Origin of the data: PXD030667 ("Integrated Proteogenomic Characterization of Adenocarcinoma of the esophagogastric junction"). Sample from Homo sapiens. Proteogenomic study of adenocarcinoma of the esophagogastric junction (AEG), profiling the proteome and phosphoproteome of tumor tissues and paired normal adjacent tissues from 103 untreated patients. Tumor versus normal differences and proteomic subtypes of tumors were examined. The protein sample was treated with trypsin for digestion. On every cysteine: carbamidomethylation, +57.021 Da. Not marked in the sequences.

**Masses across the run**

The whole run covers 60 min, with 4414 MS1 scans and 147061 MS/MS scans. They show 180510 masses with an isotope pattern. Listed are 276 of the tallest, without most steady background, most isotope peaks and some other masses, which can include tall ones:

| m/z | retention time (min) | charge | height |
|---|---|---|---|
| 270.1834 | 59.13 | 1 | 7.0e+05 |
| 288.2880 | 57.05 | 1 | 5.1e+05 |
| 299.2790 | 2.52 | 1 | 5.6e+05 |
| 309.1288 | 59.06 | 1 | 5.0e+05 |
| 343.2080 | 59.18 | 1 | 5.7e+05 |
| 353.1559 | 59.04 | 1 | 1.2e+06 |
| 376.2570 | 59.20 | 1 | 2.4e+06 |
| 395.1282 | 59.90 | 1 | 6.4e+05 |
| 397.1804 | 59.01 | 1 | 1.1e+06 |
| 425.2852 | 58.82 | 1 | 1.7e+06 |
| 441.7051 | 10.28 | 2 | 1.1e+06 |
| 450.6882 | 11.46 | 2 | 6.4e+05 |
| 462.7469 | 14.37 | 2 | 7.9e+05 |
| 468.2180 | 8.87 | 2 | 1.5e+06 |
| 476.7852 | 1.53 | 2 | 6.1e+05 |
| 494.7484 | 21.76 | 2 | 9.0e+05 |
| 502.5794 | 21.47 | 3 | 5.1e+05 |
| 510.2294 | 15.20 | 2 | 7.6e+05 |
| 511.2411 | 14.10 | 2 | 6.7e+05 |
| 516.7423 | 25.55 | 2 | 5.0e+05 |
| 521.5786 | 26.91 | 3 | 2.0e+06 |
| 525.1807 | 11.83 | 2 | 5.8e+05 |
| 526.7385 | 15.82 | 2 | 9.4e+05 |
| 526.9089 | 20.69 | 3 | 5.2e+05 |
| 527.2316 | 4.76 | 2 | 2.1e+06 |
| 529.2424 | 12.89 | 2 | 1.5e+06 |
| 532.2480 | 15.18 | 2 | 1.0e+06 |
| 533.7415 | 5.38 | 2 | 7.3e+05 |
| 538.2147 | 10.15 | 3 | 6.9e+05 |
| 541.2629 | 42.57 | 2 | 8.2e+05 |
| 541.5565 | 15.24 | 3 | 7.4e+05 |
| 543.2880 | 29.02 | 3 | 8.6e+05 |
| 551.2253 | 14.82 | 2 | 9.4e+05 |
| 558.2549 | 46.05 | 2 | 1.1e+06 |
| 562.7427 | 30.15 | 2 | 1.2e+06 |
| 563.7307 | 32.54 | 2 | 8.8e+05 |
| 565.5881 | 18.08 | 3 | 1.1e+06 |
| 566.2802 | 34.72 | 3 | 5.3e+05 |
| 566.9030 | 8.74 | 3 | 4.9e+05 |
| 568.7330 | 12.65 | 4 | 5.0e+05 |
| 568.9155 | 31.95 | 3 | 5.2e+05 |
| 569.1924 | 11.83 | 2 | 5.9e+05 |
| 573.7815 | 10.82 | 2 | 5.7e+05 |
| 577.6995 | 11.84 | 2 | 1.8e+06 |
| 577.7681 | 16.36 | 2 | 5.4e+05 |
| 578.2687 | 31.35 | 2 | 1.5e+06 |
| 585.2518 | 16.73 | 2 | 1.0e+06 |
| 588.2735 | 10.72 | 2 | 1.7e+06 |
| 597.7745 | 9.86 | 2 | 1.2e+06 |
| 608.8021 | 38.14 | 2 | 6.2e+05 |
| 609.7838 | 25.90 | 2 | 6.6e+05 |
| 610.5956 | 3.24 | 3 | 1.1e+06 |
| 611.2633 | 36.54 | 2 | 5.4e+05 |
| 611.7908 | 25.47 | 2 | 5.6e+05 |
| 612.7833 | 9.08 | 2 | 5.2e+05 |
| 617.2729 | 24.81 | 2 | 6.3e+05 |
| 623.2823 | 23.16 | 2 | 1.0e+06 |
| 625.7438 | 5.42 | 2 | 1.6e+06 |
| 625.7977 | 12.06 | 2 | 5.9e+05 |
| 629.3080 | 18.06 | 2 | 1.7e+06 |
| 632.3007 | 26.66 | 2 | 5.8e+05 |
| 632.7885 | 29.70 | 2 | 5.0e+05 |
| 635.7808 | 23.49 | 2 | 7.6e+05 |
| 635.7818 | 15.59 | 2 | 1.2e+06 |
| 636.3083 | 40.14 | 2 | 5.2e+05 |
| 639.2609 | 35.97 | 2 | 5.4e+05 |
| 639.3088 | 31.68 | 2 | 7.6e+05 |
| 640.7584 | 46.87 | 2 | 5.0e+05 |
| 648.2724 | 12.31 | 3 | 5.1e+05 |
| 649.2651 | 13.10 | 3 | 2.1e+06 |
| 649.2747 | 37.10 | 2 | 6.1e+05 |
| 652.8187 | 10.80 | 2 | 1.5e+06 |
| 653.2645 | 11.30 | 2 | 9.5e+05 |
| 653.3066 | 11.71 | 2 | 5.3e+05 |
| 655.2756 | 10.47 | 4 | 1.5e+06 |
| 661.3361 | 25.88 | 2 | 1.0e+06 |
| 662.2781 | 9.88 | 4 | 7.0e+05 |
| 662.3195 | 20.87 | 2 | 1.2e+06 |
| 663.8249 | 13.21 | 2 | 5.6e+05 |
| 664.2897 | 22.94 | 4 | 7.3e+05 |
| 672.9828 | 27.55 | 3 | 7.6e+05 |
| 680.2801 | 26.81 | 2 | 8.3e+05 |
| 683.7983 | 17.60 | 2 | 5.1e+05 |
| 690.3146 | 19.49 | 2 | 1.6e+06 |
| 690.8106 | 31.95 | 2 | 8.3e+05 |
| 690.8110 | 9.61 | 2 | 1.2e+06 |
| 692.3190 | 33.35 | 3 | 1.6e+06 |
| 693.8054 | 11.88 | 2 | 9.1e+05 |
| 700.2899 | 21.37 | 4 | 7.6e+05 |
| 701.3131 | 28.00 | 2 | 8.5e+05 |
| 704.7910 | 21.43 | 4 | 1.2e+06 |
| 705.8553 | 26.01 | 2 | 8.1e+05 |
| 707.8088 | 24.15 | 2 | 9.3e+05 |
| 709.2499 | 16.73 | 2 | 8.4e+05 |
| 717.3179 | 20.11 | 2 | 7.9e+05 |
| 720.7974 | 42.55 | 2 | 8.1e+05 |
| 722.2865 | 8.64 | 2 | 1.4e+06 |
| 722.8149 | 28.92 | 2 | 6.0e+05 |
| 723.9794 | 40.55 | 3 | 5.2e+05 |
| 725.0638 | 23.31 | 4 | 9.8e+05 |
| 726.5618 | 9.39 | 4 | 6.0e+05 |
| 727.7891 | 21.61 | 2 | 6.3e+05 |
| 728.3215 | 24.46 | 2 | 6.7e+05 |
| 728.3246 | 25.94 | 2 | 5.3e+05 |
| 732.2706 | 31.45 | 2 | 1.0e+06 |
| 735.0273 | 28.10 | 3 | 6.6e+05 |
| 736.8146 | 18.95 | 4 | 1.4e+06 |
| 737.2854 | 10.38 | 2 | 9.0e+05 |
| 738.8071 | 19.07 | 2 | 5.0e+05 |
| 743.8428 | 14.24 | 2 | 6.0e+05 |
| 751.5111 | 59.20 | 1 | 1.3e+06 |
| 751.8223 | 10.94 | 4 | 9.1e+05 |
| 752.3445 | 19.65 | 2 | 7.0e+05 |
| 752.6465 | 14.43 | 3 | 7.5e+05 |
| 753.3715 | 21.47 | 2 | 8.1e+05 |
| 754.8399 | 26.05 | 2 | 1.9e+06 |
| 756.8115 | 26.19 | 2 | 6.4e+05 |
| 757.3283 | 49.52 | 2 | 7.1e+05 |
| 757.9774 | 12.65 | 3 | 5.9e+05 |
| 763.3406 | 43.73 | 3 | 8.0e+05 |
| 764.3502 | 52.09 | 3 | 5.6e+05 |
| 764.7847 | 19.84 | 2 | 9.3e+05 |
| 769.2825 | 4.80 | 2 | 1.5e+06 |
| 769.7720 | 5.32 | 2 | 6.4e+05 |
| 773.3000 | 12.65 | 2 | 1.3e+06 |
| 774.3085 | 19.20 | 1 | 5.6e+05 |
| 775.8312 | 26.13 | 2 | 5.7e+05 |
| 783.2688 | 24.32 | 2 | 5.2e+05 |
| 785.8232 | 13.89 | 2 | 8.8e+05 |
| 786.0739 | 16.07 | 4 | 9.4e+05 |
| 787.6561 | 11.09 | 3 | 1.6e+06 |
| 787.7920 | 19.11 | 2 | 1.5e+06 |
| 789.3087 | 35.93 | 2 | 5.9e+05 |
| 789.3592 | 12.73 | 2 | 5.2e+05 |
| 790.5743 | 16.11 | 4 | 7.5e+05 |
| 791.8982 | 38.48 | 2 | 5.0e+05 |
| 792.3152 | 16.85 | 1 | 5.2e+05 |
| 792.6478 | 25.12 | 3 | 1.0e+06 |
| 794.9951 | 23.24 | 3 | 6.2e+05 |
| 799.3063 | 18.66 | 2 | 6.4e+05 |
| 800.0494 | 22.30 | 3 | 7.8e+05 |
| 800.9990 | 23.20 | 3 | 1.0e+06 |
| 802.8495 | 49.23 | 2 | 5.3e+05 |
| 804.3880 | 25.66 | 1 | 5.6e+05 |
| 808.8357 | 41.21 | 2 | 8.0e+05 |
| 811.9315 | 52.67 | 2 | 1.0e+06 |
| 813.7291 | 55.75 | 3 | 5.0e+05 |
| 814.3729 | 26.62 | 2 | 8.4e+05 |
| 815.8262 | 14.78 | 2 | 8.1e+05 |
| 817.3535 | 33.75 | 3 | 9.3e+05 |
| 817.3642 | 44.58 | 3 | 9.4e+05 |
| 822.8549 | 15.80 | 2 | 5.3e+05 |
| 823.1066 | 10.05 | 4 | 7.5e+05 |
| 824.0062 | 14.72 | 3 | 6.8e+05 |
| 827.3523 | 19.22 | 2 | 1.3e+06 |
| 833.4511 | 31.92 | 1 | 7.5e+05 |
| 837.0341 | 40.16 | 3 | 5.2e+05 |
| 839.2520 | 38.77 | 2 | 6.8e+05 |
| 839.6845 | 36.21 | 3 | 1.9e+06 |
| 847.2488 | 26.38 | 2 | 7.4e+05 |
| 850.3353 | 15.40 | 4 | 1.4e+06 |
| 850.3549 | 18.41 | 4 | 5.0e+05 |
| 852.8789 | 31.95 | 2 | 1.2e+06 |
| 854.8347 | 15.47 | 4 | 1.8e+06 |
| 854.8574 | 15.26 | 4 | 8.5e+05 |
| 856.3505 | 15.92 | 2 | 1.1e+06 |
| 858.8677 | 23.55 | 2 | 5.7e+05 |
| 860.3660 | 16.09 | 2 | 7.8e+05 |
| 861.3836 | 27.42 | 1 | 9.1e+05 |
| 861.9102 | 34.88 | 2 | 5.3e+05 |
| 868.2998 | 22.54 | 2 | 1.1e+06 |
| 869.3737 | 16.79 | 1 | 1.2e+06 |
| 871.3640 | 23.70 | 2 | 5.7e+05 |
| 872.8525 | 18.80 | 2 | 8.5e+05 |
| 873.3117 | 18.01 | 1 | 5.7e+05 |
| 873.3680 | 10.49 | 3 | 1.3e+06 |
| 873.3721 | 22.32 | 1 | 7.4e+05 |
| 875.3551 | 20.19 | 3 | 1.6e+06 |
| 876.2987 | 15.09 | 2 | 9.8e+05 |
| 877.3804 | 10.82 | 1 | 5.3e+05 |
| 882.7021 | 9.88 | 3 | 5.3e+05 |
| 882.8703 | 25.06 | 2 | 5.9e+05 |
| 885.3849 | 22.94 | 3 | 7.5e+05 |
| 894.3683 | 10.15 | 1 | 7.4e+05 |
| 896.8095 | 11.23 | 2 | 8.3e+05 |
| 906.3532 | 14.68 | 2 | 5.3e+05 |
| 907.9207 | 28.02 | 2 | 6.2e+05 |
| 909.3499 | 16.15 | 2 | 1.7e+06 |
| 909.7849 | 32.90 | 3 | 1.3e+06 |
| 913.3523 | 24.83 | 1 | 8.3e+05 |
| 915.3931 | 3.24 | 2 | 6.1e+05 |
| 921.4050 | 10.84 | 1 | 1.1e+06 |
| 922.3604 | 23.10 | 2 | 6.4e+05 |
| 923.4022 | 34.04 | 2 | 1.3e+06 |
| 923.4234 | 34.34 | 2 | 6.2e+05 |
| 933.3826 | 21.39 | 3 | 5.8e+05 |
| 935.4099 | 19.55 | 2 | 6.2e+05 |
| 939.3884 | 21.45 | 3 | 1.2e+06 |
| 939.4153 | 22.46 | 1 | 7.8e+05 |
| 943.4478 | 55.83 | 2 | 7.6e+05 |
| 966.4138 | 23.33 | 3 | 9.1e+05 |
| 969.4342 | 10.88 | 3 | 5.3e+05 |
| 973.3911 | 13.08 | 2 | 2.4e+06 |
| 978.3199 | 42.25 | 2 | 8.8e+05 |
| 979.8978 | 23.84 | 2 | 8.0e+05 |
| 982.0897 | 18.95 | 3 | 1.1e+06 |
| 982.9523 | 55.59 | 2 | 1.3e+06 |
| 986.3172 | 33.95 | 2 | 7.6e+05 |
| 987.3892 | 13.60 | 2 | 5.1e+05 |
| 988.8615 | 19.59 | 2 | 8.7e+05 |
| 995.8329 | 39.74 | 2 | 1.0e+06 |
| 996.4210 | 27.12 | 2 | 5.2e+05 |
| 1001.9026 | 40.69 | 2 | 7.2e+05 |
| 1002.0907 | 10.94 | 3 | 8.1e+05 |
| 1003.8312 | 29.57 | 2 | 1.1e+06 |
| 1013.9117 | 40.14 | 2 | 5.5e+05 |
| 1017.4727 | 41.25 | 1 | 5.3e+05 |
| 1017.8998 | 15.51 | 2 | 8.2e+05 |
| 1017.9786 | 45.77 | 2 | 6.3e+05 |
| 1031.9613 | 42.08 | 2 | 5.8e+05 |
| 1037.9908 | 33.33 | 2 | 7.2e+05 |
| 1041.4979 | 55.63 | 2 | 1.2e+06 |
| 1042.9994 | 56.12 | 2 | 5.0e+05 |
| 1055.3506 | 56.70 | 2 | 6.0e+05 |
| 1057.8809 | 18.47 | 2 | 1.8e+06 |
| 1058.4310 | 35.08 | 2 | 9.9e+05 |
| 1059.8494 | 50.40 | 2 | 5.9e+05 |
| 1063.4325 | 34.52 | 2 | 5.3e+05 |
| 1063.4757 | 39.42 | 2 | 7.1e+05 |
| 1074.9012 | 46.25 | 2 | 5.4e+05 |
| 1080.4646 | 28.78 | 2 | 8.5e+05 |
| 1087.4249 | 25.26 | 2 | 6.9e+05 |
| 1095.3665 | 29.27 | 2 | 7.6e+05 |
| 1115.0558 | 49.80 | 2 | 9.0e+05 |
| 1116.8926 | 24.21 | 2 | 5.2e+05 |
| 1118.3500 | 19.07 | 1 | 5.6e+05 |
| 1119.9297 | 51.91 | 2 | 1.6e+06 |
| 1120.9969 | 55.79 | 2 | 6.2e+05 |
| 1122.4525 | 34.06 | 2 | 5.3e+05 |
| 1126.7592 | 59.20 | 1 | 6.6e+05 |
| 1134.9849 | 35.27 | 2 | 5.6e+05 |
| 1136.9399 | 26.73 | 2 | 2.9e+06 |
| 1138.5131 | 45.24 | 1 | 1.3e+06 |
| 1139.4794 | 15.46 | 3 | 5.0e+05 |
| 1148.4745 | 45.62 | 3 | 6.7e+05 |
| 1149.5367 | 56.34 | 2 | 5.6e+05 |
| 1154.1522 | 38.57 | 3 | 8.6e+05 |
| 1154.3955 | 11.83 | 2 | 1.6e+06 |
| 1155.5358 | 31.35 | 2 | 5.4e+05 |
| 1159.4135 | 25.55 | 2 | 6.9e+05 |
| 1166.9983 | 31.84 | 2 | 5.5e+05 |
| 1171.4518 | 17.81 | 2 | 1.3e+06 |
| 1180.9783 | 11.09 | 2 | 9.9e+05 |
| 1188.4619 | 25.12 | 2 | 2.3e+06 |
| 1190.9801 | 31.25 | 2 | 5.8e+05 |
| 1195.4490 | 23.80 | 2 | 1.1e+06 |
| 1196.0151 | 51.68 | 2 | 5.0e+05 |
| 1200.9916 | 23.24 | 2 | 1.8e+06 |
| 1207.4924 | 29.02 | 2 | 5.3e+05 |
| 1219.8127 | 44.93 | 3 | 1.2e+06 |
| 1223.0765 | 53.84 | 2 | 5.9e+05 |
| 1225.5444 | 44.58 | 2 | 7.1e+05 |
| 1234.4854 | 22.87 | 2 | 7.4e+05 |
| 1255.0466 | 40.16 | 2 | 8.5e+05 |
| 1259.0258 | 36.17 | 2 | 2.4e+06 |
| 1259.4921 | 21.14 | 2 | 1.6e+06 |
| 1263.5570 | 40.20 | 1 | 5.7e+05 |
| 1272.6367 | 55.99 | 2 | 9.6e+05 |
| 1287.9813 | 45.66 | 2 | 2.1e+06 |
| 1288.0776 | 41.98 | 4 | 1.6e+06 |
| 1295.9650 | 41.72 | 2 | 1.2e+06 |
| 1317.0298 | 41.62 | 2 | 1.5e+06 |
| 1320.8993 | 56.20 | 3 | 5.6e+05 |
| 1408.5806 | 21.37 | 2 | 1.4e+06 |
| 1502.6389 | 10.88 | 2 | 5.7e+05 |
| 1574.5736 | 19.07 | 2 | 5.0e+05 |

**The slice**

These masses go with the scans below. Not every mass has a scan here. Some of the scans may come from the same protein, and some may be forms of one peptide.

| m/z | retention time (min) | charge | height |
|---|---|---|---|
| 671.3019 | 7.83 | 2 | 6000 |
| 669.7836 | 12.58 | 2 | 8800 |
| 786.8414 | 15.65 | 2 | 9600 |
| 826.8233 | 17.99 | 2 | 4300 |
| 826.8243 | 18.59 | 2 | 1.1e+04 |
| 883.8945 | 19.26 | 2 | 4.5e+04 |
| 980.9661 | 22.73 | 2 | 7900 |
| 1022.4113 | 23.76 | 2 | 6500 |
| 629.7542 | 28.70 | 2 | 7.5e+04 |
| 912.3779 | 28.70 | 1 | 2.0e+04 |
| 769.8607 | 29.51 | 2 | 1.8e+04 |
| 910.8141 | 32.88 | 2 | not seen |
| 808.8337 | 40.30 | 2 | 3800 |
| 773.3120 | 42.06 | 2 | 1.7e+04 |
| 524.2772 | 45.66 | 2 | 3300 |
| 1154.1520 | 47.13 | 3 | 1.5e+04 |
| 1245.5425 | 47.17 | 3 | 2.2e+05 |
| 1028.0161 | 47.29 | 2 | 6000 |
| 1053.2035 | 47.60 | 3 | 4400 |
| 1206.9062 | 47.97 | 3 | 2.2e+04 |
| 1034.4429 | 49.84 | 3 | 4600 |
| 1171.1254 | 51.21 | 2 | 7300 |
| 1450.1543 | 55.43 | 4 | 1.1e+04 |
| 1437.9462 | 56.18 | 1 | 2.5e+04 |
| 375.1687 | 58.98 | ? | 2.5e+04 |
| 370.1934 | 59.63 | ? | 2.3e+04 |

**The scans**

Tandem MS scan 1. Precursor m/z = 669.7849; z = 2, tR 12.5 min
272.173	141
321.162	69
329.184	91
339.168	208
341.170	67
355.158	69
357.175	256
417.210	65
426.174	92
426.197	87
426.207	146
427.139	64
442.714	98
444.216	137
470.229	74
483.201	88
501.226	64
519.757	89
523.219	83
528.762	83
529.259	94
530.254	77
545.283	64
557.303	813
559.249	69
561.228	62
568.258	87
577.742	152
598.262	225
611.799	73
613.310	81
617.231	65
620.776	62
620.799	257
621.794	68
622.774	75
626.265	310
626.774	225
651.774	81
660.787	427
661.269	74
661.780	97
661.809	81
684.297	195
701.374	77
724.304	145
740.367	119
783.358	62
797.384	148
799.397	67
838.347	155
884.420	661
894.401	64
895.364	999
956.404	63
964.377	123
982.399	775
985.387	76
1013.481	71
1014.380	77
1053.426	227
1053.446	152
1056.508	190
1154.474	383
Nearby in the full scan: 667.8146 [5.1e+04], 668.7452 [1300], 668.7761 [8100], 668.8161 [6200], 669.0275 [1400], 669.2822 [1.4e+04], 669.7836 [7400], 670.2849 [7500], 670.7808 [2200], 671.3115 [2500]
Top candidate: SPTASGGGS(+79.97)PTSPR
How sure: 98%
Annotation:
272.173,y2+
557.303,y5+
724.304,y6+
838.347,y8+
895.364,y9+
982.399,y10+
1053.446,y11+
1154.474,y12+
577.742,y12++
626.265,y13++
357.175,b4+
444.216,b5+
501.226,b6+
740.367,y8-H3PO4+
797.384,y9-H3PO4+
884.420,y10-H3PO4+
964.377,y10-H2O+
442.714,y10-H3PO4++
1056.508,y12-H3PO4+
528.762,y12-H3PO4++
339.168,b4-H2O+
426.197,b5-H2O+
684.297,b9-H3PO4+
329.184,a4+
620.799,parent-H3PO4++
660.787,parent-H2O++
661.269,parent-NH3++
529.259,y12-H3PO4++ isotope

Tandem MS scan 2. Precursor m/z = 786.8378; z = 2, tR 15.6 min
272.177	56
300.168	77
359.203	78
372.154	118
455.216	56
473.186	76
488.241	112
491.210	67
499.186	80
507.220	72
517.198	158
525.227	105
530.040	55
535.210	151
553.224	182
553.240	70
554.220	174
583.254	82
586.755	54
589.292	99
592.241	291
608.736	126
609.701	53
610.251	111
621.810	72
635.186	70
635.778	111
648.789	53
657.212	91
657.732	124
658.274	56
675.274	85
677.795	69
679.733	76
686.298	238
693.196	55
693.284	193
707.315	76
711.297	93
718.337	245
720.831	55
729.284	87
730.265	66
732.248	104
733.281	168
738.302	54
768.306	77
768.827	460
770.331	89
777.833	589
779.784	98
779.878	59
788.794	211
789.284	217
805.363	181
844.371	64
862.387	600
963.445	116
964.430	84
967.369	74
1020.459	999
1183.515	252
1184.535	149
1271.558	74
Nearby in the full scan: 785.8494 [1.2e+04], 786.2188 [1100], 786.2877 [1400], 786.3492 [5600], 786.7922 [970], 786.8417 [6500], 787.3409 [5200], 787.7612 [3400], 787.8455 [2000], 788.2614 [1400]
Top candidate: GGSTSYGTGSETESPR
How sure: 99%
Annotation:
359.203,y3+
488.241,y4+
589.292,y5+
718.337,y6+
805.363,y7+
862.387,y8+
963.445,y9+
1020.459,y10+
1183.515,y11+
635.778,y12++
686.298,y13++
553.224,b6+
610.251,b7+
711.297,b8+
768.306,b9+
844.371,y8-H2O+
583.254,y11-H2O++
677.795,y13-NH3++
372.154,b5-H2O+
535.210,b6-H2O+
592.241,b7-H2O+
693.284,b8-H2O+
525.227,a6+
777.833,parent-H2O++

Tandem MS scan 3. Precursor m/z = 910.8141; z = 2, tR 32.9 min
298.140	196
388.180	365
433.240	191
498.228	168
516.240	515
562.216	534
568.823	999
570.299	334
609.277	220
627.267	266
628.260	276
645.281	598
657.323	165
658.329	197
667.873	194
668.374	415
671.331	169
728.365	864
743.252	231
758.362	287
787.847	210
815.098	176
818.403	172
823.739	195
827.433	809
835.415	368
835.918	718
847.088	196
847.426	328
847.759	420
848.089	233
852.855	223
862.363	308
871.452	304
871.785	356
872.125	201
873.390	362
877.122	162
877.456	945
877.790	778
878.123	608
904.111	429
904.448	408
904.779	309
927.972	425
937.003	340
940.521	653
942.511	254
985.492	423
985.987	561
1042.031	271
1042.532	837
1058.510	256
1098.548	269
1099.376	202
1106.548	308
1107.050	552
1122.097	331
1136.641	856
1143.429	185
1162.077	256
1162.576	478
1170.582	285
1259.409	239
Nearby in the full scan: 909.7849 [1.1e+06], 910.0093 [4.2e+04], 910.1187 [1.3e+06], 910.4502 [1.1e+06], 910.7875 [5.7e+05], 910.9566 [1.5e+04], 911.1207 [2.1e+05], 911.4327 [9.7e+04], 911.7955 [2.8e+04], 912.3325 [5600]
Top candidate: EVVTSEDGS(+79.97)DCPEAMD
How sure: 30%
Alternative assignments: EVVTS(+79.97)EDGSDCPEAMD (25%); EVVT(+79.97)SEDGSDCPEAMD (5%); something else (40%)
The peaks do not settle the modification site.
Annotation (top candidate):
562.216,y5+
1099.376,b10+
1259.409,b11+

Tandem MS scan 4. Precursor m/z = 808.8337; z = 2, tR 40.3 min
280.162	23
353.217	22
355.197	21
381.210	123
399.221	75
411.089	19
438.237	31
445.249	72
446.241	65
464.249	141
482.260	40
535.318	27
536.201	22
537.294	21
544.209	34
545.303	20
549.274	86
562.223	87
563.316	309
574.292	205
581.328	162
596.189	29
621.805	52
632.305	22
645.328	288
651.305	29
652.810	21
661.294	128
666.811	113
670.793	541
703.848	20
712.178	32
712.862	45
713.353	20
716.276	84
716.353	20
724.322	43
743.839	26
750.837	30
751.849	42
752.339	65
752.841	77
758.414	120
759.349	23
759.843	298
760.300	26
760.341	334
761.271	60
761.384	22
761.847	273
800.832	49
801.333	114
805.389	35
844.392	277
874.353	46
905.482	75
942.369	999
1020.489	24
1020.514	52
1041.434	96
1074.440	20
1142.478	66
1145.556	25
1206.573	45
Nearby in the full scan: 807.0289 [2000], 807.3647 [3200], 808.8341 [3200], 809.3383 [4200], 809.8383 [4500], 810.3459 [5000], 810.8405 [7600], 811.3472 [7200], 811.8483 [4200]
Top candidate: ADS(+79.97)GEGDFLAEGGGVR
How sure: 99%
Annotation:
445.249,y5+
574.292,y6+
645.328,y7+
758.414,y8+
905.482,y9+
1020.514,y10+
1206.573,y12+
632.305,y13++
411.089,b4+
712.178,b7+
666.811,y14-H3PO4++
724.322,y15-H3PO4++
761.271,b8-H3PO4+
874.353,b9-H3PO4+
1074.440,b11-H3PO4+
759.843,parent-H3PO4++
760.341,parent-H3PO4++ isotope

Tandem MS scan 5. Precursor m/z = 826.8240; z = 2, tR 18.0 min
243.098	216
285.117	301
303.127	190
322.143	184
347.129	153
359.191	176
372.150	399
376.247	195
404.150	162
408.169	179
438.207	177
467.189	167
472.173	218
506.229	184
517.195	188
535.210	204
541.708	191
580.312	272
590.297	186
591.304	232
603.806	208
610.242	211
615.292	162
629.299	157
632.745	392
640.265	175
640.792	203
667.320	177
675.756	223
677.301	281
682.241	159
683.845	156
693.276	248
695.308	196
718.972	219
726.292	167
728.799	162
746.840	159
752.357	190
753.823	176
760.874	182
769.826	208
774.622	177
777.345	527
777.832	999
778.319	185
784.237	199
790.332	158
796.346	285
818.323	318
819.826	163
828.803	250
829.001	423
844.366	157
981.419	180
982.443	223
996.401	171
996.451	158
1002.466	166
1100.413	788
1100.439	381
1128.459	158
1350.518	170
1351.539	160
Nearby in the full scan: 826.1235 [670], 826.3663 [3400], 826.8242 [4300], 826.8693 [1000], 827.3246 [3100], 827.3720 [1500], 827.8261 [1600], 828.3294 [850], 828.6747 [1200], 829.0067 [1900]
Relative to scan 2, the neutral mass is about 79.97 Da heavier. Shared peaks include scan 2's b7+. Moved by the same mass, divided by the ion's charge: that scan's y10+ to 1100.413, y12++ to 675.756, y13++ to 726.292.
Top candidate: GGSTSYGTGSETES(+79.97)PR
How sure: 70%
Alternative assignments: GGSTSYGTGS(+79.97)ETESPR (10%); GGSTSYGTGSET(+79.97)ESPR (10%)
The peaks do not settle the modification site.
Annotation (top candidate):
1100.413,y10+
1350.518,y12+
675.756,y12++
726.292,y13++
303.127,b4+
610.242,b7+
844.366,y8-H3PO4+
541.708,y10-H2O++
677.301,y13-H3PO4++
285.117,b4-H2O+
372.150,b5-H2O+
535.210,b6-H2O+
693.276,b8-H2O+
777.832,parent-H3PO4++

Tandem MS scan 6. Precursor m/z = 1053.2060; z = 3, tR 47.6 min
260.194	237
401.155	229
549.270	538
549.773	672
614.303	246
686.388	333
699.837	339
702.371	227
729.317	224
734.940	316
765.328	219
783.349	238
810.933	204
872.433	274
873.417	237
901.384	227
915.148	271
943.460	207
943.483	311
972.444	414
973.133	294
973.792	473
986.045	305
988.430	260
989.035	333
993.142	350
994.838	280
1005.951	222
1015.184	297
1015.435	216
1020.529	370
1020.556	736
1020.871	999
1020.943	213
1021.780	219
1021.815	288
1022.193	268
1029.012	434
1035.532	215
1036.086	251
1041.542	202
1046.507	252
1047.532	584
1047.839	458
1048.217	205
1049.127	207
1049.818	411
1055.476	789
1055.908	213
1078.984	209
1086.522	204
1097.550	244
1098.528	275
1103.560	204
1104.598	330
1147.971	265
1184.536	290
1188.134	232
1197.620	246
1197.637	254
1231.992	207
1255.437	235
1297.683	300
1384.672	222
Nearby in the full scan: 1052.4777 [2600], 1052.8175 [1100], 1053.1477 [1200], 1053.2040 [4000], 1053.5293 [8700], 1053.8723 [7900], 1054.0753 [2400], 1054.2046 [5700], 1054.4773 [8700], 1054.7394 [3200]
Top candidate: ASDGSFSLPLKPVISQPIHDSKS(+79.97)PGASNLK
How sure: 25%
Alternative assignments: ASDGSFSLPLKPVIS(+79.97)QPIHDSKSPGASNLK (15%); ASDGSFSLPLKPVISQPIHDS(+79.97)KSPGASNLK (15%); something else (45%)
The peaks do not settle the modification site.
Annotation (top candidate):
260.194,y2+
686.388,y7+
873.417,y16++
765.328,b8+
1103.560,b11+
1188.134,y22-H2O++
1086.522,b11-NH3+
1020.556,parent-H3PO4+++
1047.532,parent-NH3+++

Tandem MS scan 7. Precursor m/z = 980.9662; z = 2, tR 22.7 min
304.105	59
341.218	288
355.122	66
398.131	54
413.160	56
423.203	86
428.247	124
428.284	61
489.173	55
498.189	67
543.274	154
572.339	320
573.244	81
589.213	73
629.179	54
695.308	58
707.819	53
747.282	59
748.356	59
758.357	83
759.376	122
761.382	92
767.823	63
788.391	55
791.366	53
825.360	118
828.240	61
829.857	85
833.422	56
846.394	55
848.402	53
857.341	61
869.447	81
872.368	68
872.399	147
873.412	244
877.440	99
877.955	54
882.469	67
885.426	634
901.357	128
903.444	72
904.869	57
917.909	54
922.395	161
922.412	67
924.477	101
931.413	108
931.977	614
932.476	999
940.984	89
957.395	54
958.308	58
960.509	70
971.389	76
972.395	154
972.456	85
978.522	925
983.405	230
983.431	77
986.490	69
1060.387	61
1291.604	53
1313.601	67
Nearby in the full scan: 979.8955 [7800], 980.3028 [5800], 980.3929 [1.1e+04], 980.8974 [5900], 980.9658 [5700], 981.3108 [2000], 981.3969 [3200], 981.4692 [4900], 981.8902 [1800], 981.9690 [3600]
Top candidate: HERPAGPGT(+79.97)PPPDSGPLAK
How sure: 90%
Annotation:
428.284,y4+
572.339,y6+
978.522,y10+
1313.601,y13+
423.203,b3+
983.405,b9+
695.308,b13++
872.399,b17++
960.509,y10-H2O+
903.444,y18-H2O++
885.426,b9-H3PO4+
1291.604,b13-H3PO4+
931.977,parent-H3PO4++
972.456,parent-NH3++
932.476,parent-H3PO4++ isotope

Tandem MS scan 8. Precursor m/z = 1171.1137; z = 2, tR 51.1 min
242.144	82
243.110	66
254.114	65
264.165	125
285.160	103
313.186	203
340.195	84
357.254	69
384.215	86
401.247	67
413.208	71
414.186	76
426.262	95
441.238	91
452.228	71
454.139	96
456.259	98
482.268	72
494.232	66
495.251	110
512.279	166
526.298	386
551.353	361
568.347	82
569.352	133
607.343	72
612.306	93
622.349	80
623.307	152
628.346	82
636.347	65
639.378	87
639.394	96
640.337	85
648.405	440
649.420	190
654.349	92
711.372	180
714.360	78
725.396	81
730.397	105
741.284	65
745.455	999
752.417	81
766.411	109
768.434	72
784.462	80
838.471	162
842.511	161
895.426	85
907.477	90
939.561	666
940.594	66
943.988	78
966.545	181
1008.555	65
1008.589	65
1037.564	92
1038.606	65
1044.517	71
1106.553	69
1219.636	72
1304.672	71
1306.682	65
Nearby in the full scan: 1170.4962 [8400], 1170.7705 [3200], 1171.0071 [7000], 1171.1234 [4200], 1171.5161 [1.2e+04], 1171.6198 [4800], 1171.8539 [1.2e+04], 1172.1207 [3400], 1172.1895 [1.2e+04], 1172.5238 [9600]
Top candidate: AAALQALQAQAPTS(+79.97)PPPPPPPLK
How sure: 98%
Annotation:
357.254,y3+
551.353,y5+
648.405,y6+
745.455,y7+
842.511,y8+
939.561,y9+
1106.553,y10+
1304.672,y12+
943.988,y18++
526.298,b6+
639.378,b7+
838.471,b9+
966.545,b10+
1037.564,b11+
1008.589,y10-H3PO4+
622.349,b7-NH3+
313.186,internal ALQ

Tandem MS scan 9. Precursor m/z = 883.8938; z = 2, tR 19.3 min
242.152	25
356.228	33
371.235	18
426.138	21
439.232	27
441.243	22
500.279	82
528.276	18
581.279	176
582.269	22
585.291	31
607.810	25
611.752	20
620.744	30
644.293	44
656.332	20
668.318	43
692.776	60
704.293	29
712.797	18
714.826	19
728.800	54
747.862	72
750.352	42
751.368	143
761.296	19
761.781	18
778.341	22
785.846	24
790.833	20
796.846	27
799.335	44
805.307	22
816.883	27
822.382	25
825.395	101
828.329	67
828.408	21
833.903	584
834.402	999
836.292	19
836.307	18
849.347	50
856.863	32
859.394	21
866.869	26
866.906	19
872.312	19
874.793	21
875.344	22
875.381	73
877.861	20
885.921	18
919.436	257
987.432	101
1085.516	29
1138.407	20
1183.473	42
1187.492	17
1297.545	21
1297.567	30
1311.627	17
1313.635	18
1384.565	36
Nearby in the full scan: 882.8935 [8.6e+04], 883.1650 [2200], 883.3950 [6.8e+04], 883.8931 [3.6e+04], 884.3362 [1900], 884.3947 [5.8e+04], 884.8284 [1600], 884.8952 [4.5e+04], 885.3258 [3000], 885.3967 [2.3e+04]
Top candidate: unknown

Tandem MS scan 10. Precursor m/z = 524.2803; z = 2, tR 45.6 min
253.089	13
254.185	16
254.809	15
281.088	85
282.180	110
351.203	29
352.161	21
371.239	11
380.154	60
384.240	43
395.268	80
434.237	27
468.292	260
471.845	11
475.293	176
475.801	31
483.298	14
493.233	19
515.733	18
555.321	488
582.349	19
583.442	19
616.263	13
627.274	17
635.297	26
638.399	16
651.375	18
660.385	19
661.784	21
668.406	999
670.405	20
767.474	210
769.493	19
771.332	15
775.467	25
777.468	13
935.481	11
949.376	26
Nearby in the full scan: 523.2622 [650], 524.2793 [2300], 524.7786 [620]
Top candidate: S(+79.97)LVISPPVR
How sure: 99%
Annotation:
371.239,y3+
468.292,y4+
555.321,y5+
668.406,y6+
767.474,y7+
384.240,y7++
281.088,b2+
380.154,b3+
651.375,y6-NH3+
282.180,b3-H3PO4+
395.268,b4-H3PO4+
775.467,b8-H3PO4+
352.161,a3+
475.293,parent-H3PO4++

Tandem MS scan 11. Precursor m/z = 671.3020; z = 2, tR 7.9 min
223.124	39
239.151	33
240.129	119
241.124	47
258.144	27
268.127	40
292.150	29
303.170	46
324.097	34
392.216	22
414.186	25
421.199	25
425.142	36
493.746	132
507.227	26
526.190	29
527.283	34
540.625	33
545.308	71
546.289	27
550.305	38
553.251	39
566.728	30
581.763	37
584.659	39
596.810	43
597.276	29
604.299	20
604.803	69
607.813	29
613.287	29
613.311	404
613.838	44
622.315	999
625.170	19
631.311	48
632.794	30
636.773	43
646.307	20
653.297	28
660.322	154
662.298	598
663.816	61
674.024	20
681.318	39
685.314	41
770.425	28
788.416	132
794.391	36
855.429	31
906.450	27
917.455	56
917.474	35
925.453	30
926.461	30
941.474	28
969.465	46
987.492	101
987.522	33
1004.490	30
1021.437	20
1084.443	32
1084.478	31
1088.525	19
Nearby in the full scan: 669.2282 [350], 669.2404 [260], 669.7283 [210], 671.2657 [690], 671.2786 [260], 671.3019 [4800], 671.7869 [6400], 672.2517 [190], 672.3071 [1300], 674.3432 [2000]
Top candidate: EKS(+79.97)EKDLEQR
How sure: 99%
Annotation:
545.308,y4+
660.322,y5+
788.416,y6+
917.474,y7+
1084.478,y8+
258.144,b2+
425.142,b3+
770.425,y6-H2O+
493.746,y8-H3PO4++
941.474,b8-H3PO4+
1021.437,b8-H2O+
622.315,parent-H3PO4++
662.298,parent-H2O++

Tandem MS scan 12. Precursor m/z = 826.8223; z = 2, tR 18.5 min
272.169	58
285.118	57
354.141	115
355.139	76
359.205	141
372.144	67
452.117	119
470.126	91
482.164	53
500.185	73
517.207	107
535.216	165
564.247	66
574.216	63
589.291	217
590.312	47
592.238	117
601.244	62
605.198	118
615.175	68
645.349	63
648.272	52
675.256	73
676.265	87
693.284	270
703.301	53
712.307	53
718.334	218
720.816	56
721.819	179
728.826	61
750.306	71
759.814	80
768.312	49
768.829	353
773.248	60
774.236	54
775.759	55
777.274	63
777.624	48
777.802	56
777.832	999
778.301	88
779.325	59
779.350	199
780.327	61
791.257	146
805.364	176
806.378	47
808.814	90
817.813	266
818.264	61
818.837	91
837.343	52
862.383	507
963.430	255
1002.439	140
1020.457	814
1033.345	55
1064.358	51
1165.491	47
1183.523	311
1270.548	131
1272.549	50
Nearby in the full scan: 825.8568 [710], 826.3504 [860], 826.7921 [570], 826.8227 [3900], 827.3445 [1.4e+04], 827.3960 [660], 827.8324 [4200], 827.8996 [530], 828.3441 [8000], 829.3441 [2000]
Against scan 2, the neutral mass is about 79.97 Da heavier. The peaks in common include that scan's y3+, y5+, y6+, y7+, y8+, y9+, y10+ and y11+. Moved by the same mass: that scan's b8+ to 791.257.
Top candidate: GGS(+79.97)TSYGTGSETESPR
How sure: 85%
Alternative assignments: GGST(+79.97)SYGTGSETESPR (15%)
The peaks do not settle the modification site.
Annotation (top candidate):
272.169,y2+
359.205,y3+
589.291,y5+
718.334,y6+
805.364,y7+
862.383,y8+
963.430,y9+
1020.457,y10+
1183.523,y11+
1270.548,y12+
470.126,b5+
791.257,b8+
1064.358,b11+
1002.439,y10-H2O+
1165.491,y11-H2O+
720.816,y14-H3PO4++
285.118,b4-H3PO4+
372.144,b5-H3PO4+
452.117,b5-H2O+
535.216,b6-H3PO4+
615.175,b6-H2O+
592.238,b7-H3PO4+
693.284,b8-H3PO4+
773.248,b8-H2O+
750.306,b9-H3PO4+
837.343,b10-H3PO4+
777.832,parent-H3PO4++
817.813,parent-H2O++

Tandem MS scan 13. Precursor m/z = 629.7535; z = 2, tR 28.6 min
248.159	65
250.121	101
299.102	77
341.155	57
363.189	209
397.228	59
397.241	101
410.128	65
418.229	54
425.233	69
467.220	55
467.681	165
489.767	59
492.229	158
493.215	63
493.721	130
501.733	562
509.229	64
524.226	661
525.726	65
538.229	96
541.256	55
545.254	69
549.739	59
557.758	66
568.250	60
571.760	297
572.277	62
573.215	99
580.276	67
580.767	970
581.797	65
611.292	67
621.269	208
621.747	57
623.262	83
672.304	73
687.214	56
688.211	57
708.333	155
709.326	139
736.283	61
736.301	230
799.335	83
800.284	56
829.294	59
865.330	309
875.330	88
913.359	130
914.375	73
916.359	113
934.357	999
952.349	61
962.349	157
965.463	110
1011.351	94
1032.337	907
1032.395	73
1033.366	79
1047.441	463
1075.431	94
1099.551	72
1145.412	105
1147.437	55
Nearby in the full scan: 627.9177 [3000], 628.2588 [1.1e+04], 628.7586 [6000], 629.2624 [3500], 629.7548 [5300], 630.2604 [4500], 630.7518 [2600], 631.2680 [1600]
Top candidate: IS(+79.97)EEDELDTK
How sure: 90%
Annotation:
248.159,y2+
363.189,y3+
1145.412,y9+
573.215,y9++
410.128,b3+
1011.351,b8+
1047.441,y9-H3PO4+
524.226,y9-H3PO4++
580.767,parent-H3PO4++

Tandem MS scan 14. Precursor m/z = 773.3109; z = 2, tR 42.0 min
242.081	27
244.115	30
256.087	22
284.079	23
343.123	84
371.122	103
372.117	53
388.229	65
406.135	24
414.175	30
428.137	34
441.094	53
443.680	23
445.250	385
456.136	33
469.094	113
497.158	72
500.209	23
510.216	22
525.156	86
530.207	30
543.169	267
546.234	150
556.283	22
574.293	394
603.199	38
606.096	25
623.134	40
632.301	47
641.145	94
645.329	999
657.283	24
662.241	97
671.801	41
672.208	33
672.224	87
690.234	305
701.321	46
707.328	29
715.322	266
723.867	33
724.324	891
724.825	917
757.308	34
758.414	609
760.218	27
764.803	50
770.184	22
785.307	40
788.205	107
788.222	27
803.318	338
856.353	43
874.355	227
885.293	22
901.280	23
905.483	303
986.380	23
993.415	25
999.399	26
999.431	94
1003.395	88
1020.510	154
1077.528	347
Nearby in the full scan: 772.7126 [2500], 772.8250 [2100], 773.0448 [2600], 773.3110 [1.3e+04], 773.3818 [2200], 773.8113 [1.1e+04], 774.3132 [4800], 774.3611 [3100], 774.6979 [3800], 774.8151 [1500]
Relative to scan 4, the neutral mass is about 71.05 Da lighter. Shared peaks include scan 4's y5+, y6+, y7+, y8+, y9+, y10+ and y13++. Shifted by that mass: scan 4's b7+ to 641.145 (b6+ here).
Top candidate: DS(+79.97)GEGDFLAEGGGVR
How sure: 99%
Annotation:
388.229,y4+
445.250,y5+
574.293,y6+
645.329,y7+
758.414,y8+
905.483,y9+
1020.510,y10+
1077.528,y11+
632.301,y13++
469.094,b4+
641.145,b6+
788.205,b7+
556.283,y6-H2O+
371.122,b4-H3PO4+
428.137,b5-H3PO4+
543.169,b6-H3PO4+
623.134,b6-H2O+
690.234,b7-H3PO4+
803.318,b8-H3PO4+
874.355,b9-H3PO4+
1003.395,b10-H3PO4+
760.218,a7+
724.324,parent-H3PO4++
764.803,parent-NH3++
724.825,parent-H3PO4++ isotope

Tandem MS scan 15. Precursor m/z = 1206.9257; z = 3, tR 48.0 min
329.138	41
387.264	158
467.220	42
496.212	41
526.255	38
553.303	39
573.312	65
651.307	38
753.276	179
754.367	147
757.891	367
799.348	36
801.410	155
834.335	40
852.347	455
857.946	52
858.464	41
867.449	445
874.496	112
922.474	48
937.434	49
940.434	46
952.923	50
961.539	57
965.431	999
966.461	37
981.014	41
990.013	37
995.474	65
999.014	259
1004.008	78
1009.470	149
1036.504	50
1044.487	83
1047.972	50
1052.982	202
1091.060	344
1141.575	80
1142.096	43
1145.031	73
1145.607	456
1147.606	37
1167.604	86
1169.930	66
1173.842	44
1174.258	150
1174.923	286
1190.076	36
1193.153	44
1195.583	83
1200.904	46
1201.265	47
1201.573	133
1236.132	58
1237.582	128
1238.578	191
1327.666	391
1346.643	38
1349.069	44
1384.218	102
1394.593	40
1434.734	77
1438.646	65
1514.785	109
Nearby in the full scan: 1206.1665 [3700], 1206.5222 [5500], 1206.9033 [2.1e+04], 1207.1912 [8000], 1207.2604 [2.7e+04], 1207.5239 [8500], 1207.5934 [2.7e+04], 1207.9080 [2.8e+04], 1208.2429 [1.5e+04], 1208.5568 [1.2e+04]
Top candidate: AKS(+79.97)QEEVLPSSTTPSPGGALSPSGQPSSSATEVVLR
How sure: 90%
Annotation:
387.264,y3+
874.496,y8+
961.539,y9+
1145.607,y11+
573.312,y11++
1514.785,y15+
757.891,y15++
801.410,y16++
857.946,y17++
999.014,y21++
1091.060,y23++
1141.575,y24++
1327.666,y28++
1384.218,y29++
753.276,b6+
852.347,b7+
965.431,b8+
1438.646,b13+
952.923,b19++
1009.470,b20++
1052.982,b21++
1145.031,b23++
1237.582,b25++
990.013,y21-H2O++
526.255,b5-H3PO4+
754.367,b7-H3PO4+
834.335,b7-H2O+
867.449,b8-H3PO4+
1044.487,b9-H2O+
1004.008,b21-H3PO4++
937.434,a8+
1174.258,parent-H3PO4+++
1200.904,parent-H2O+++
1201.265,parent-NH3+++
467.220,internal PSGQP

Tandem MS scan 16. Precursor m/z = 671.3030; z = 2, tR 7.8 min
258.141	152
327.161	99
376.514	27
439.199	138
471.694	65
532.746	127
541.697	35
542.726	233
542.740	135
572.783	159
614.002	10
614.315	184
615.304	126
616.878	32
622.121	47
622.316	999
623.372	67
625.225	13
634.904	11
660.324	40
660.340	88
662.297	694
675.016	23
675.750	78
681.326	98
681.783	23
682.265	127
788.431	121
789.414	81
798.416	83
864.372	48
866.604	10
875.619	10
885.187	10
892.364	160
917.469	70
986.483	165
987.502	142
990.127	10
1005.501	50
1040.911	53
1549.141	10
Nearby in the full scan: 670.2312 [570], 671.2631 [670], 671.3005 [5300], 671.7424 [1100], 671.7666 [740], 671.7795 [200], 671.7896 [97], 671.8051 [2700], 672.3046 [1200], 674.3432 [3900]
The same precursor as scan 11 and at about the same time. Shared peaks include that scan's b2+, y5+, y6+ and y7+.
Top candidate: EKS(+79.97)EKDLEQR
How sure: 90%
Annotation:
660.324,y5+
788.431,y6+
917.469,y7+
542.740,y8++
258.141,b2+
986.483,y8-H3PO4+
327.161,b3-H3PO4+
892.364,b7-H2O+
622.316,parent-H3PO4++
662.297,parent-H2O++

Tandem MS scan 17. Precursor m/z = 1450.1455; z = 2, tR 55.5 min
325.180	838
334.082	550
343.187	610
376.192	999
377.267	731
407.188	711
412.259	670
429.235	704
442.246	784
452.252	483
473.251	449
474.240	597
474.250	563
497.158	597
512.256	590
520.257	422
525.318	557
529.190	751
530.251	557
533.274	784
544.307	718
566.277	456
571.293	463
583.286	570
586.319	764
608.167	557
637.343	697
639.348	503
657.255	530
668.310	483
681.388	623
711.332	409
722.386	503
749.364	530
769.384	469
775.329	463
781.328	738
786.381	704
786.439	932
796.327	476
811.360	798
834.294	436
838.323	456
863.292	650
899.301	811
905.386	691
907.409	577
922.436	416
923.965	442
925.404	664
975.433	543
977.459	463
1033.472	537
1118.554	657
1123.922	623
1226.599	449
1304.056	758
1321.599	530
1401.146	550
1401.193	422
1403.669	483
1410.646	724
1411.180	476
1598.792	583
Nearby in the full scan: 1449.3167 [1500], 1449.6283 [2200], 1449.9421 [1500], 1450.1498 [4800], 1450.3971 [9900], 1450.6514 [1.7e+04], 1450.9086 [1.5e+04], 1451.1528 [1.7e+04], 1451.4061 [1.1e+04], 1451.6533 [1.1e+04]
Top candidate: MPLVEQSPEDSEGQDY(+79.97)VETVIPSNR
How sure: 25%
Alternative assignments: MPLVEQSPEDSEGQDYVET(+79.97)VIPSNR (10%); something else (65%)
The peaks do not settle the modification site.
Annotation (top candidate):
376.192,y3+
473.251,y4+
586.319,y5+
786.439,y7+
1401.146,parent-H3PO4++

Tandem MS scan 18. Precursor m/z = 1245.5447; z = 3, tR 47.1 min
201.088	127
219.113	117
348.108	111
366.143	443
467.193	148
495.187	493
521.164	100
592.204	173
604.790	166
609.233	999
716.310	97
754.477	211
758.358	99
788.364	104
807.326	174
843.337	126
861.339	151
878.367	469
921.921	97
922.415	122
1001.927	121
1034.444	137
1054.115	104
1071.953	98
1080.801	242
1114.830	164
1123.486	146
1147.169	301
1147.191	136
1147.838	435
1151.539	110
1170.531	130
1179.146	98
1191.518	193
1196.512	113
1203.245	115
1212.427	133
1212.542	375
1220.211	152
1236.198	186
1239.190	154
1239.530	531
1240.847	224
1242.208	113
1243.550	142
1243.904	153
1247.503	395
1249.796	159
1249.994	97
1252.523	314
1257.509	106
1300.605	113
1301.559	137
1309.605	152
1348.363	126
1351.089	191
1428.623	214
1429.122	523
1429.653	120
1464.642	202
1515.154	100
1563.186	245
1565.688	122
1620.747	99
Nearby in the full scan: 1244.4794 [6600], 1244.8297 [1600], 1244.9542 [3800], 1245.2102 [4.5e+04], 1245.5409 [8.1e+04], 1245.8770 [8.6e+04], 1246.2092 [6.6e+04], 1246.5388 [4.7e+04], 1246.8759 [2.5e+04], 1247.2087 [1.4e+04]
Top candidate: not identified

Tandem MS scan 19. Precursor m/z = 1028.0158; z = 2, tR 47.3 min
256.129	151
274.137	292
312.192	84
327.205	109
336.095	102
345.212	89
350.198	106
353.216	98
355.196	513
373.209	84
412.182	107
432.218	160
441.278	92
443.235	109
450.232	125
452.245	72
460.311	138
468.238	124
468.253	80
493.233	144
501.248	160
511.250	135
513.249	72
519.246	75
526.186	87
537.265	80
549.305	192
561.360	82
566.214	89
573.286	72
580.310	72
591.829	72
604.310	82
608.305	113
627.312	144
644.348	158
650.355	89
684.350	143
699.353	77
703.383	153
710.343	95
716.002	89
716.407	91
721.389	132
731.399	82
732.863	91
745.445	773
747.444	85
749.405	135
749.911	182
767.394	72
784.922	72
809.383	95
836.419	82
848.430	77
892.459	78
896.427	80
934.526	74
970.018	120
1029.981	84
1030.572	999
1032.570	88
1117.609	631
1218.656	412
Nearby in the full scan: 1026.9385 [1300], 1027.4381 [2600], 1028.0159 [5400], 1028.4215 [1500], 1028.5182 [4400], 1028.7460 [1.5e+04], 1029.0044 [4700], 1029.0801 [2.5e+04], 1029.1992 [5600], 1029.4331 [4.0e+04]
Top candidate: TATVSS(+79.97)PLTSPTSPSTLSLK
How sure: 85%
Alternative assignments: something else (15%)
Annotation:
460.311,y4+
561.360,y5+
745.445,y7+
1030.572,y10+
1117.609,y11+
1218.656,y12+
274.137,b3+
373.209,b4+
749.405,y15-H3PO4++
256.129,b3-H2O+
355.196,b4-H2O+
345.212,a4+
312.192,internal PLT
749.911,y15-H3PO4++ isotope

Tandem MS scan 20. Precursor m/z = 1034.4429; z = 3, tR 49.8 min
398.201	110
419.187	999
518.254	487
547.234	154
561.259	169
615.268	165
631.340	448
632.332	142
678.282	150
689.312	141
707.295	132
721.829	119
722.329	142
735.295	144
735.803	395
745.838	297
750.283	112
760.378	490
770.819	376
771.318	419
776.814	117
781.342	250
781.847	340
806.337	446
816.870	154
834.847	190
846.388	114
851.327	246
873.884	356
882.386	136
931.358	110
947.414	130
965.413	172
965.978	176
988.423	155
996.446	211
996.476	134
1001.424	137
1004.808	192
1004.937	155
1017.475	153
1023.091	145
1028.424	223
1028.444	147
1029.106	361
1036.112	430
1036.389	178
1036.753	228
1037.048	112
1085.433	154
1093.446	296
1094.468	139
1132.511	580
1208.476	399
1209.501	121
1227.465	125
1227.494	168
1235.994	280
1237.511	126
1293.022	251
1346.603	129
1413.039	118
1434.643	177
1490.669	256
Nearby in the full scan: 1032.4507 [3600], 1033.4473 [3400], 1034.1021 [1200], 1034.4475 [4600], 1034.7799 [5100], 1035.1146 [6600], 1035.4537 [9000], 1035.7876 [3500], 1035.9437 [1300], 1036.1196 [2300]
Top candidate: TAQAS(+79.97)PNTELDFGGAAGSDVDQEEIVDER
How sure: 70%
Alternative assignments: T(+79.97)AQASPNTELDFGGAAGSDVDQEEIVDER (25%)
The peaks do not settle the modification site.
Annotation (top candidate):
419.187,y3+
518.254,y4+
631.340,y5+
760.378,y6+
1017.475,y8+
1132.511,y9+
1346.603,y11+
1490.669,y13+
745.838,y13++
781.342,y14++
816.870,y15++
873.884,y17++
947.414,y18++
1004.937,y19++
750.283,b7+
851.327,b8+
1093.446,b10+
1208.476,b11+
882.386,b9-H3PO4+
1028.444,parent-H2O+++
781.847,y14++ isotope

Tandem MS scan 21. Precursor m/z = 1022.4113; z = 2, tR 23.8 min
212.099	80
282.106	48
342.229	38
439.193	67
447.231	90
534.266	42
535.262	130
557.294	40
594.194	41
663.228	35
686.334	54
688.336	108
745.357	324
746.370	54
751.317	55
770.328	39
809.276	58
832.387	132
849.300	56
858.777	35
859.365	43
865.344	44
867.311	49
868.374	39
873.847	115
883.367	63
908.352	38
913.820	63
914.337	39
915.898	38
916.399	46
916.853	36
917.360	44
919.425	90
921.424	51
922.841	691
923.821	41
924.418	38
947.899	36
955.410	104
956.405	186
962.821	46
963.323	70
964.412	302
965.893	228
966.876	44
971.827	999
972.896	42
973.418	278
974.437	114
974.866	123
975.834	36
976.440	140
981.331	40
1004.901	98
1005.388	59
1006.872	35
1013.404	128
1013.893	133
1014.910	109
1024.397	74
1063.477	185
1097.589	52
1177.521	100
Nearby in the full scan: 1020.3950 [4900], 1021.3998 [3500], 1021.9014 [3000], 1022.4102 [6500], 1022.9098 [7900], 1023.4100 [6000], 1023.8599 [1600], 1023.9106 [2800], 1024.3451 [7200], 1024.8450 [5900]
Top candidate: NPSS(+79.97)AGSWNSGSSGPGSTGNR
How sure: 65%
Alternative assignments: NPS(+79.97)SAGSWNSGSSGPGSTGNR (20%); NPSSAGS(+79.97)WNSGSSGPGSTGNR (15%)
The peaks do not settle the modification site.
Annotation (top candidate):
447.231,y4+
534.266,y5+
688.336,y7+
745.357,y8+
832.387,y9+
919.425,y10+
976.440,y11+
1063.477,y12+
1177.521,y13+
916.853,y19++
212.099,b2+
594.194,b6+
867.311,b8+
981.331,b9+
908.352,y19-NH3++
916.399,y20-H3PO4++
282.106,b3-NH3+
439.193,b5-H3PO4+
849.300,b8-H2O+
883.367,b9-H3PO4+
963.323,b9-H2O+
973.418,parent-H3PO4++
1013.404,parent-H2O++
1013.893,parent-NH3++
917.360,y19++ isotope

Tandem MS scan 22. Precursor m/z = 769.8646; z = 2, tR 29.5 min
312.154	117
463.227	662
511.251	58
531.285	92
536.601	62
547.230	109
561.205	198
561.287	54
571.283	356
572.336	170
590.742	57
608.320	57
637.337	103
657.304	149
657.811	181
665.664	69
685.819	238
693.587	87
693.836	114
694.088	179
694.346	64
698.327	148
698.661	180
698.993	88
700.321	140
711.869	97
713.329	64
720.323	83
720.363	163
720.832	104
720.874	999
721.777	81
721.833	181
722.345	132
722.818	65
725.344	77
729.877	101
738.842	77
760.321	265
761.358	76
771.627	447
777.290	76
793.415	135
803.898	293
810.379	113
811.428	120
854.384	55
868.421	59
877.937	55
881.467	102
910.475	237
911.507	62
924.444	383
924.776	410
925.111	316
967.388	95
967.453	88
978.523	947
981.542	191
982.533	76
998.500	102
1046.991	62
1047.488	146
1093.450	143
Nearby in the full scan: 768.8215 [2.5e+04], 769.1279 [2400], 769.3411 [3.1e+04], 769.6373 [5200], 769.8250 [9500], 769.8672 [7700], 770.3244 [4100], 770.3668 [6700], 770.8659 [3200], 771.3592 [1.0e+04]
Relative to scan 7, the neutral mass is about 422.20 Da lighter. The peaks in common include that scan's y6+ and y10+. Moved by the same mass: that scan's b9+ to 561.205 (b6+ here).
Top candidate: PAGPGT(+79.97)PPPDSGPLAK
How sure: 90%
Annotation:
572.336,y6+
881.467,y9+
978.523,y10+
657.304,y13++
685.819,y14++
561.205,b6+
967.388,b10+
531.285,y11-H3PO4++
608.320,y13-H3PO4++
463.227,b6-H3PO4+
720.874,parent-H3PO4++
761.358,parent-NH3++
657.811,y13++ isotope

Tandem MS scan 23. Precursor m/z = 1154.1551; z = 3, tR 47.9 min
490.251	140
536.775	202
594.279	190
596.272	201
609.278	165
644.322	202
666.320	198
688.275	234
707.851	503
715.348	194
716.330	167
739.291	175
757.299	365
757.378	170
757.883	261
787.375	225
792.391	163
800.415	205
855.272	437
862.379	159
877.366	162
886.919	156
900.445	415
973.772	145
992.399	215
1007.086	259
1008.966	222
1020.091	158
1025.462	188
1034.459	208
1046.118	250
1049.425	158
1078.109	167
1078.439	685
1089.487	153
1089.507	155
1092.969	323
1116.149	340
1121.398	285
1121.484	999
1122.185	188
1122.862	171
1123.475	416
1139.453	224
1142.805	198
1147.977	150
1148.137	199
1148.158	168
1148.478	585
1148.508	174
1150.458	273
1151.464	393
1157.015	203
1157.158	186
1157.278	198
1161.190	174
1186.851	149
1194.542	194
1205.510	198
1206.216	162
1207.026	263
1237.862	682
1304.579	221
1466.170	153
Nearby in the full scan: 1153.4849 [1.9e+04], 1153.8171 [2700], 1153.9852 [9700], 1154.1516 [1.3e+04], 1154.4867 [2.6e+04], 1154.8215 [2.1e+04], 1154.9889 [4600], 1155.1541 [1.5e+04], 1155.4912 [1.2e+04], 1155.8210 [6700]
Top candidate: DISEGGES(+79.97)PVVQS(+79.97)DEEEVQVDTALATSHTDR
How sure: 70%
Alternative assignments: DIS(+79.97)EGGESPVVQS(+79.97)DEEEVQVDTALATSHTDR (15%)
The peaks do not settle the modification site.
Annotation (top candidate):
716.330,y6+
787.375,y7+
900.445,y8+
536.775,y10++
594.279,y11++
707.851,y13++
757.378,y14++
1205.510,y21++
1078.109,y29+++
688.275,b7+
855.272,b8+
1150.458,b11+
757.299,b8-H3PO4+
1121.484,parent-H3PO4+++
1148.137,parent-H2O+++
1148.478,parent-NH3+++
757.883,y14++ isotope

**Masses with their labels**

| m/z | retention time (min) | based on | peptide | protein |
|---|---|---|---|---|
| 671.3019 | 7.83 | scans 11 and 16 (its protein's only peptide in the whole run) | EKS(+79.97)EKDLEQR | ATP6V1D (rests on one peptide) |
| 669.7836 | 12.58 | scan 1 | SPTASGGGS(+79.97)PTSPR | BIN2 |
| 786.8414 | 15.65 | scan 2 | GGSTSYGTGSETESPR | FGA |
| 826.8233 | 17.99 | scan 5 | GGSTSYGTGSETES(+79.97)PR (site uncertain) | FGA |
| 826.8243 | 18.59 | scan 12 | GGS(+79.97)TSYGTGSETESPR (site uncertain) | FGA |
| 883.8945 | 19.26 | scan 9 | unassigned | - |
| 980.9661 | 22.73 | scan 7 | HERPAGPGT(+79.97)PPPDSGPLAK | EIF2AK4 |
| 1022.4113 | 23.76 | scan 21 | NPSS(+79.97)AGSWNSGSSGPGSTGNR (site uncertain) | FGA |
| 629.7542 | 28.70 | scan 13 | IS(+79.97)EEDELDTK | PEA15 |
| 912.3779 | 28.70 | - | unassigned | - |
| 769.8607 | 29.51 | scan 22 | PAGPGT(+79.97)PPPDSGPLAK | EIF2AK4 |
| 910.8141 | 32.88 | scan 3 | EVVTSEDGS(+79.97)DCPEAMD (only a guess) | FGA, if the peptide is right |
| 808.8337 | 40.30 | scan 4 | ADS(+79.97)GEGDFLAEGGGVR | FGA |
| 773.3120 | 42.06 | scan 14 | DS(+79.97)GEGDFLAEGGGVR | FGA |
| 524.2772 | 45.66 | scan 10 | S(+79.97)LVISPPVR | BIN2 |
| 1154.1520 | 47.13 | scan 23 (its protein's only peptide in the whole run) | DISEGGES(+79.97)PVVQS(+79.97)DEEEVQVDTALATSHTDR (site uncertain) | DTNBP1 (rests on one peptide) |
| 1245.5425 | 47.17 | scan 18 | unassigned | - |
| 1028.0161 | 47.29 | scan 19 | TATVSS(+79.97)PLTSPTSPSTLSLK | BIN2 |
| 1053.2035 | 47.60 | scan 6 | ASDGSFSLPLKPVISQPIHDSKS(+79.97)PGASNLK (only a guess) | NFKB2 (or a close relative), if the peptide is right |
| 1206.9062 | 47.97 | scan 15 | AKS(+79.97)QEEVLPSSTTPSPGGALSPSGQPSSSATEVVLR | BIN2 |
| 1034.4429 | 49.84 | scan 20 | TAQAS(+79.97)PNTELDFGGAAGSDVDQEEIVDER (site uncertain) | RNF14 |
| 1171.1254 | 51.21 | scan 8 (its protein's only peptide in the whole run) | AAALQALQAQAPTS(+79.97)PPPPPPPLK | ZNF579 (rests on one peptide) |
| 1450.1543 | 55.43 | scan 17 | MPLVEQSPEDSEGQDY(+79.97)VETVIPSNR (only a guess) | EIF2AK4, if the peptide is right |
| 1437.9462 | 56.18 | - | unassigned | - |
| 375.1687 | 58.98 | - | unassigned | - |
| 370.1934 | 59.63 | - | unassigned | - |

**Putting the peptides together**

- Scans 1, 10, 15 and 19: 4 peptides of Bridging integrator 2 (BIN2, Q9UBW5). These scans cover residues 259-287, 355-390 and 436-449 of its 565 residues.
- Scans 2, 4, 5, 12, 14 and 21: 4 peptides of Fibrinogen alpha chain (FGA, P02671). These scans cover residues 20-35 and 272-308 of its 866 residues. Scan 3 may belong here too.
- Scans 7 and 22: 2 peptides of eIF-2-alpha kinase GCN2 (EIF2AK4, Q9P2K8). These scans cover residues 659-677 of its 1649 residues. Scan 17 may belong here too.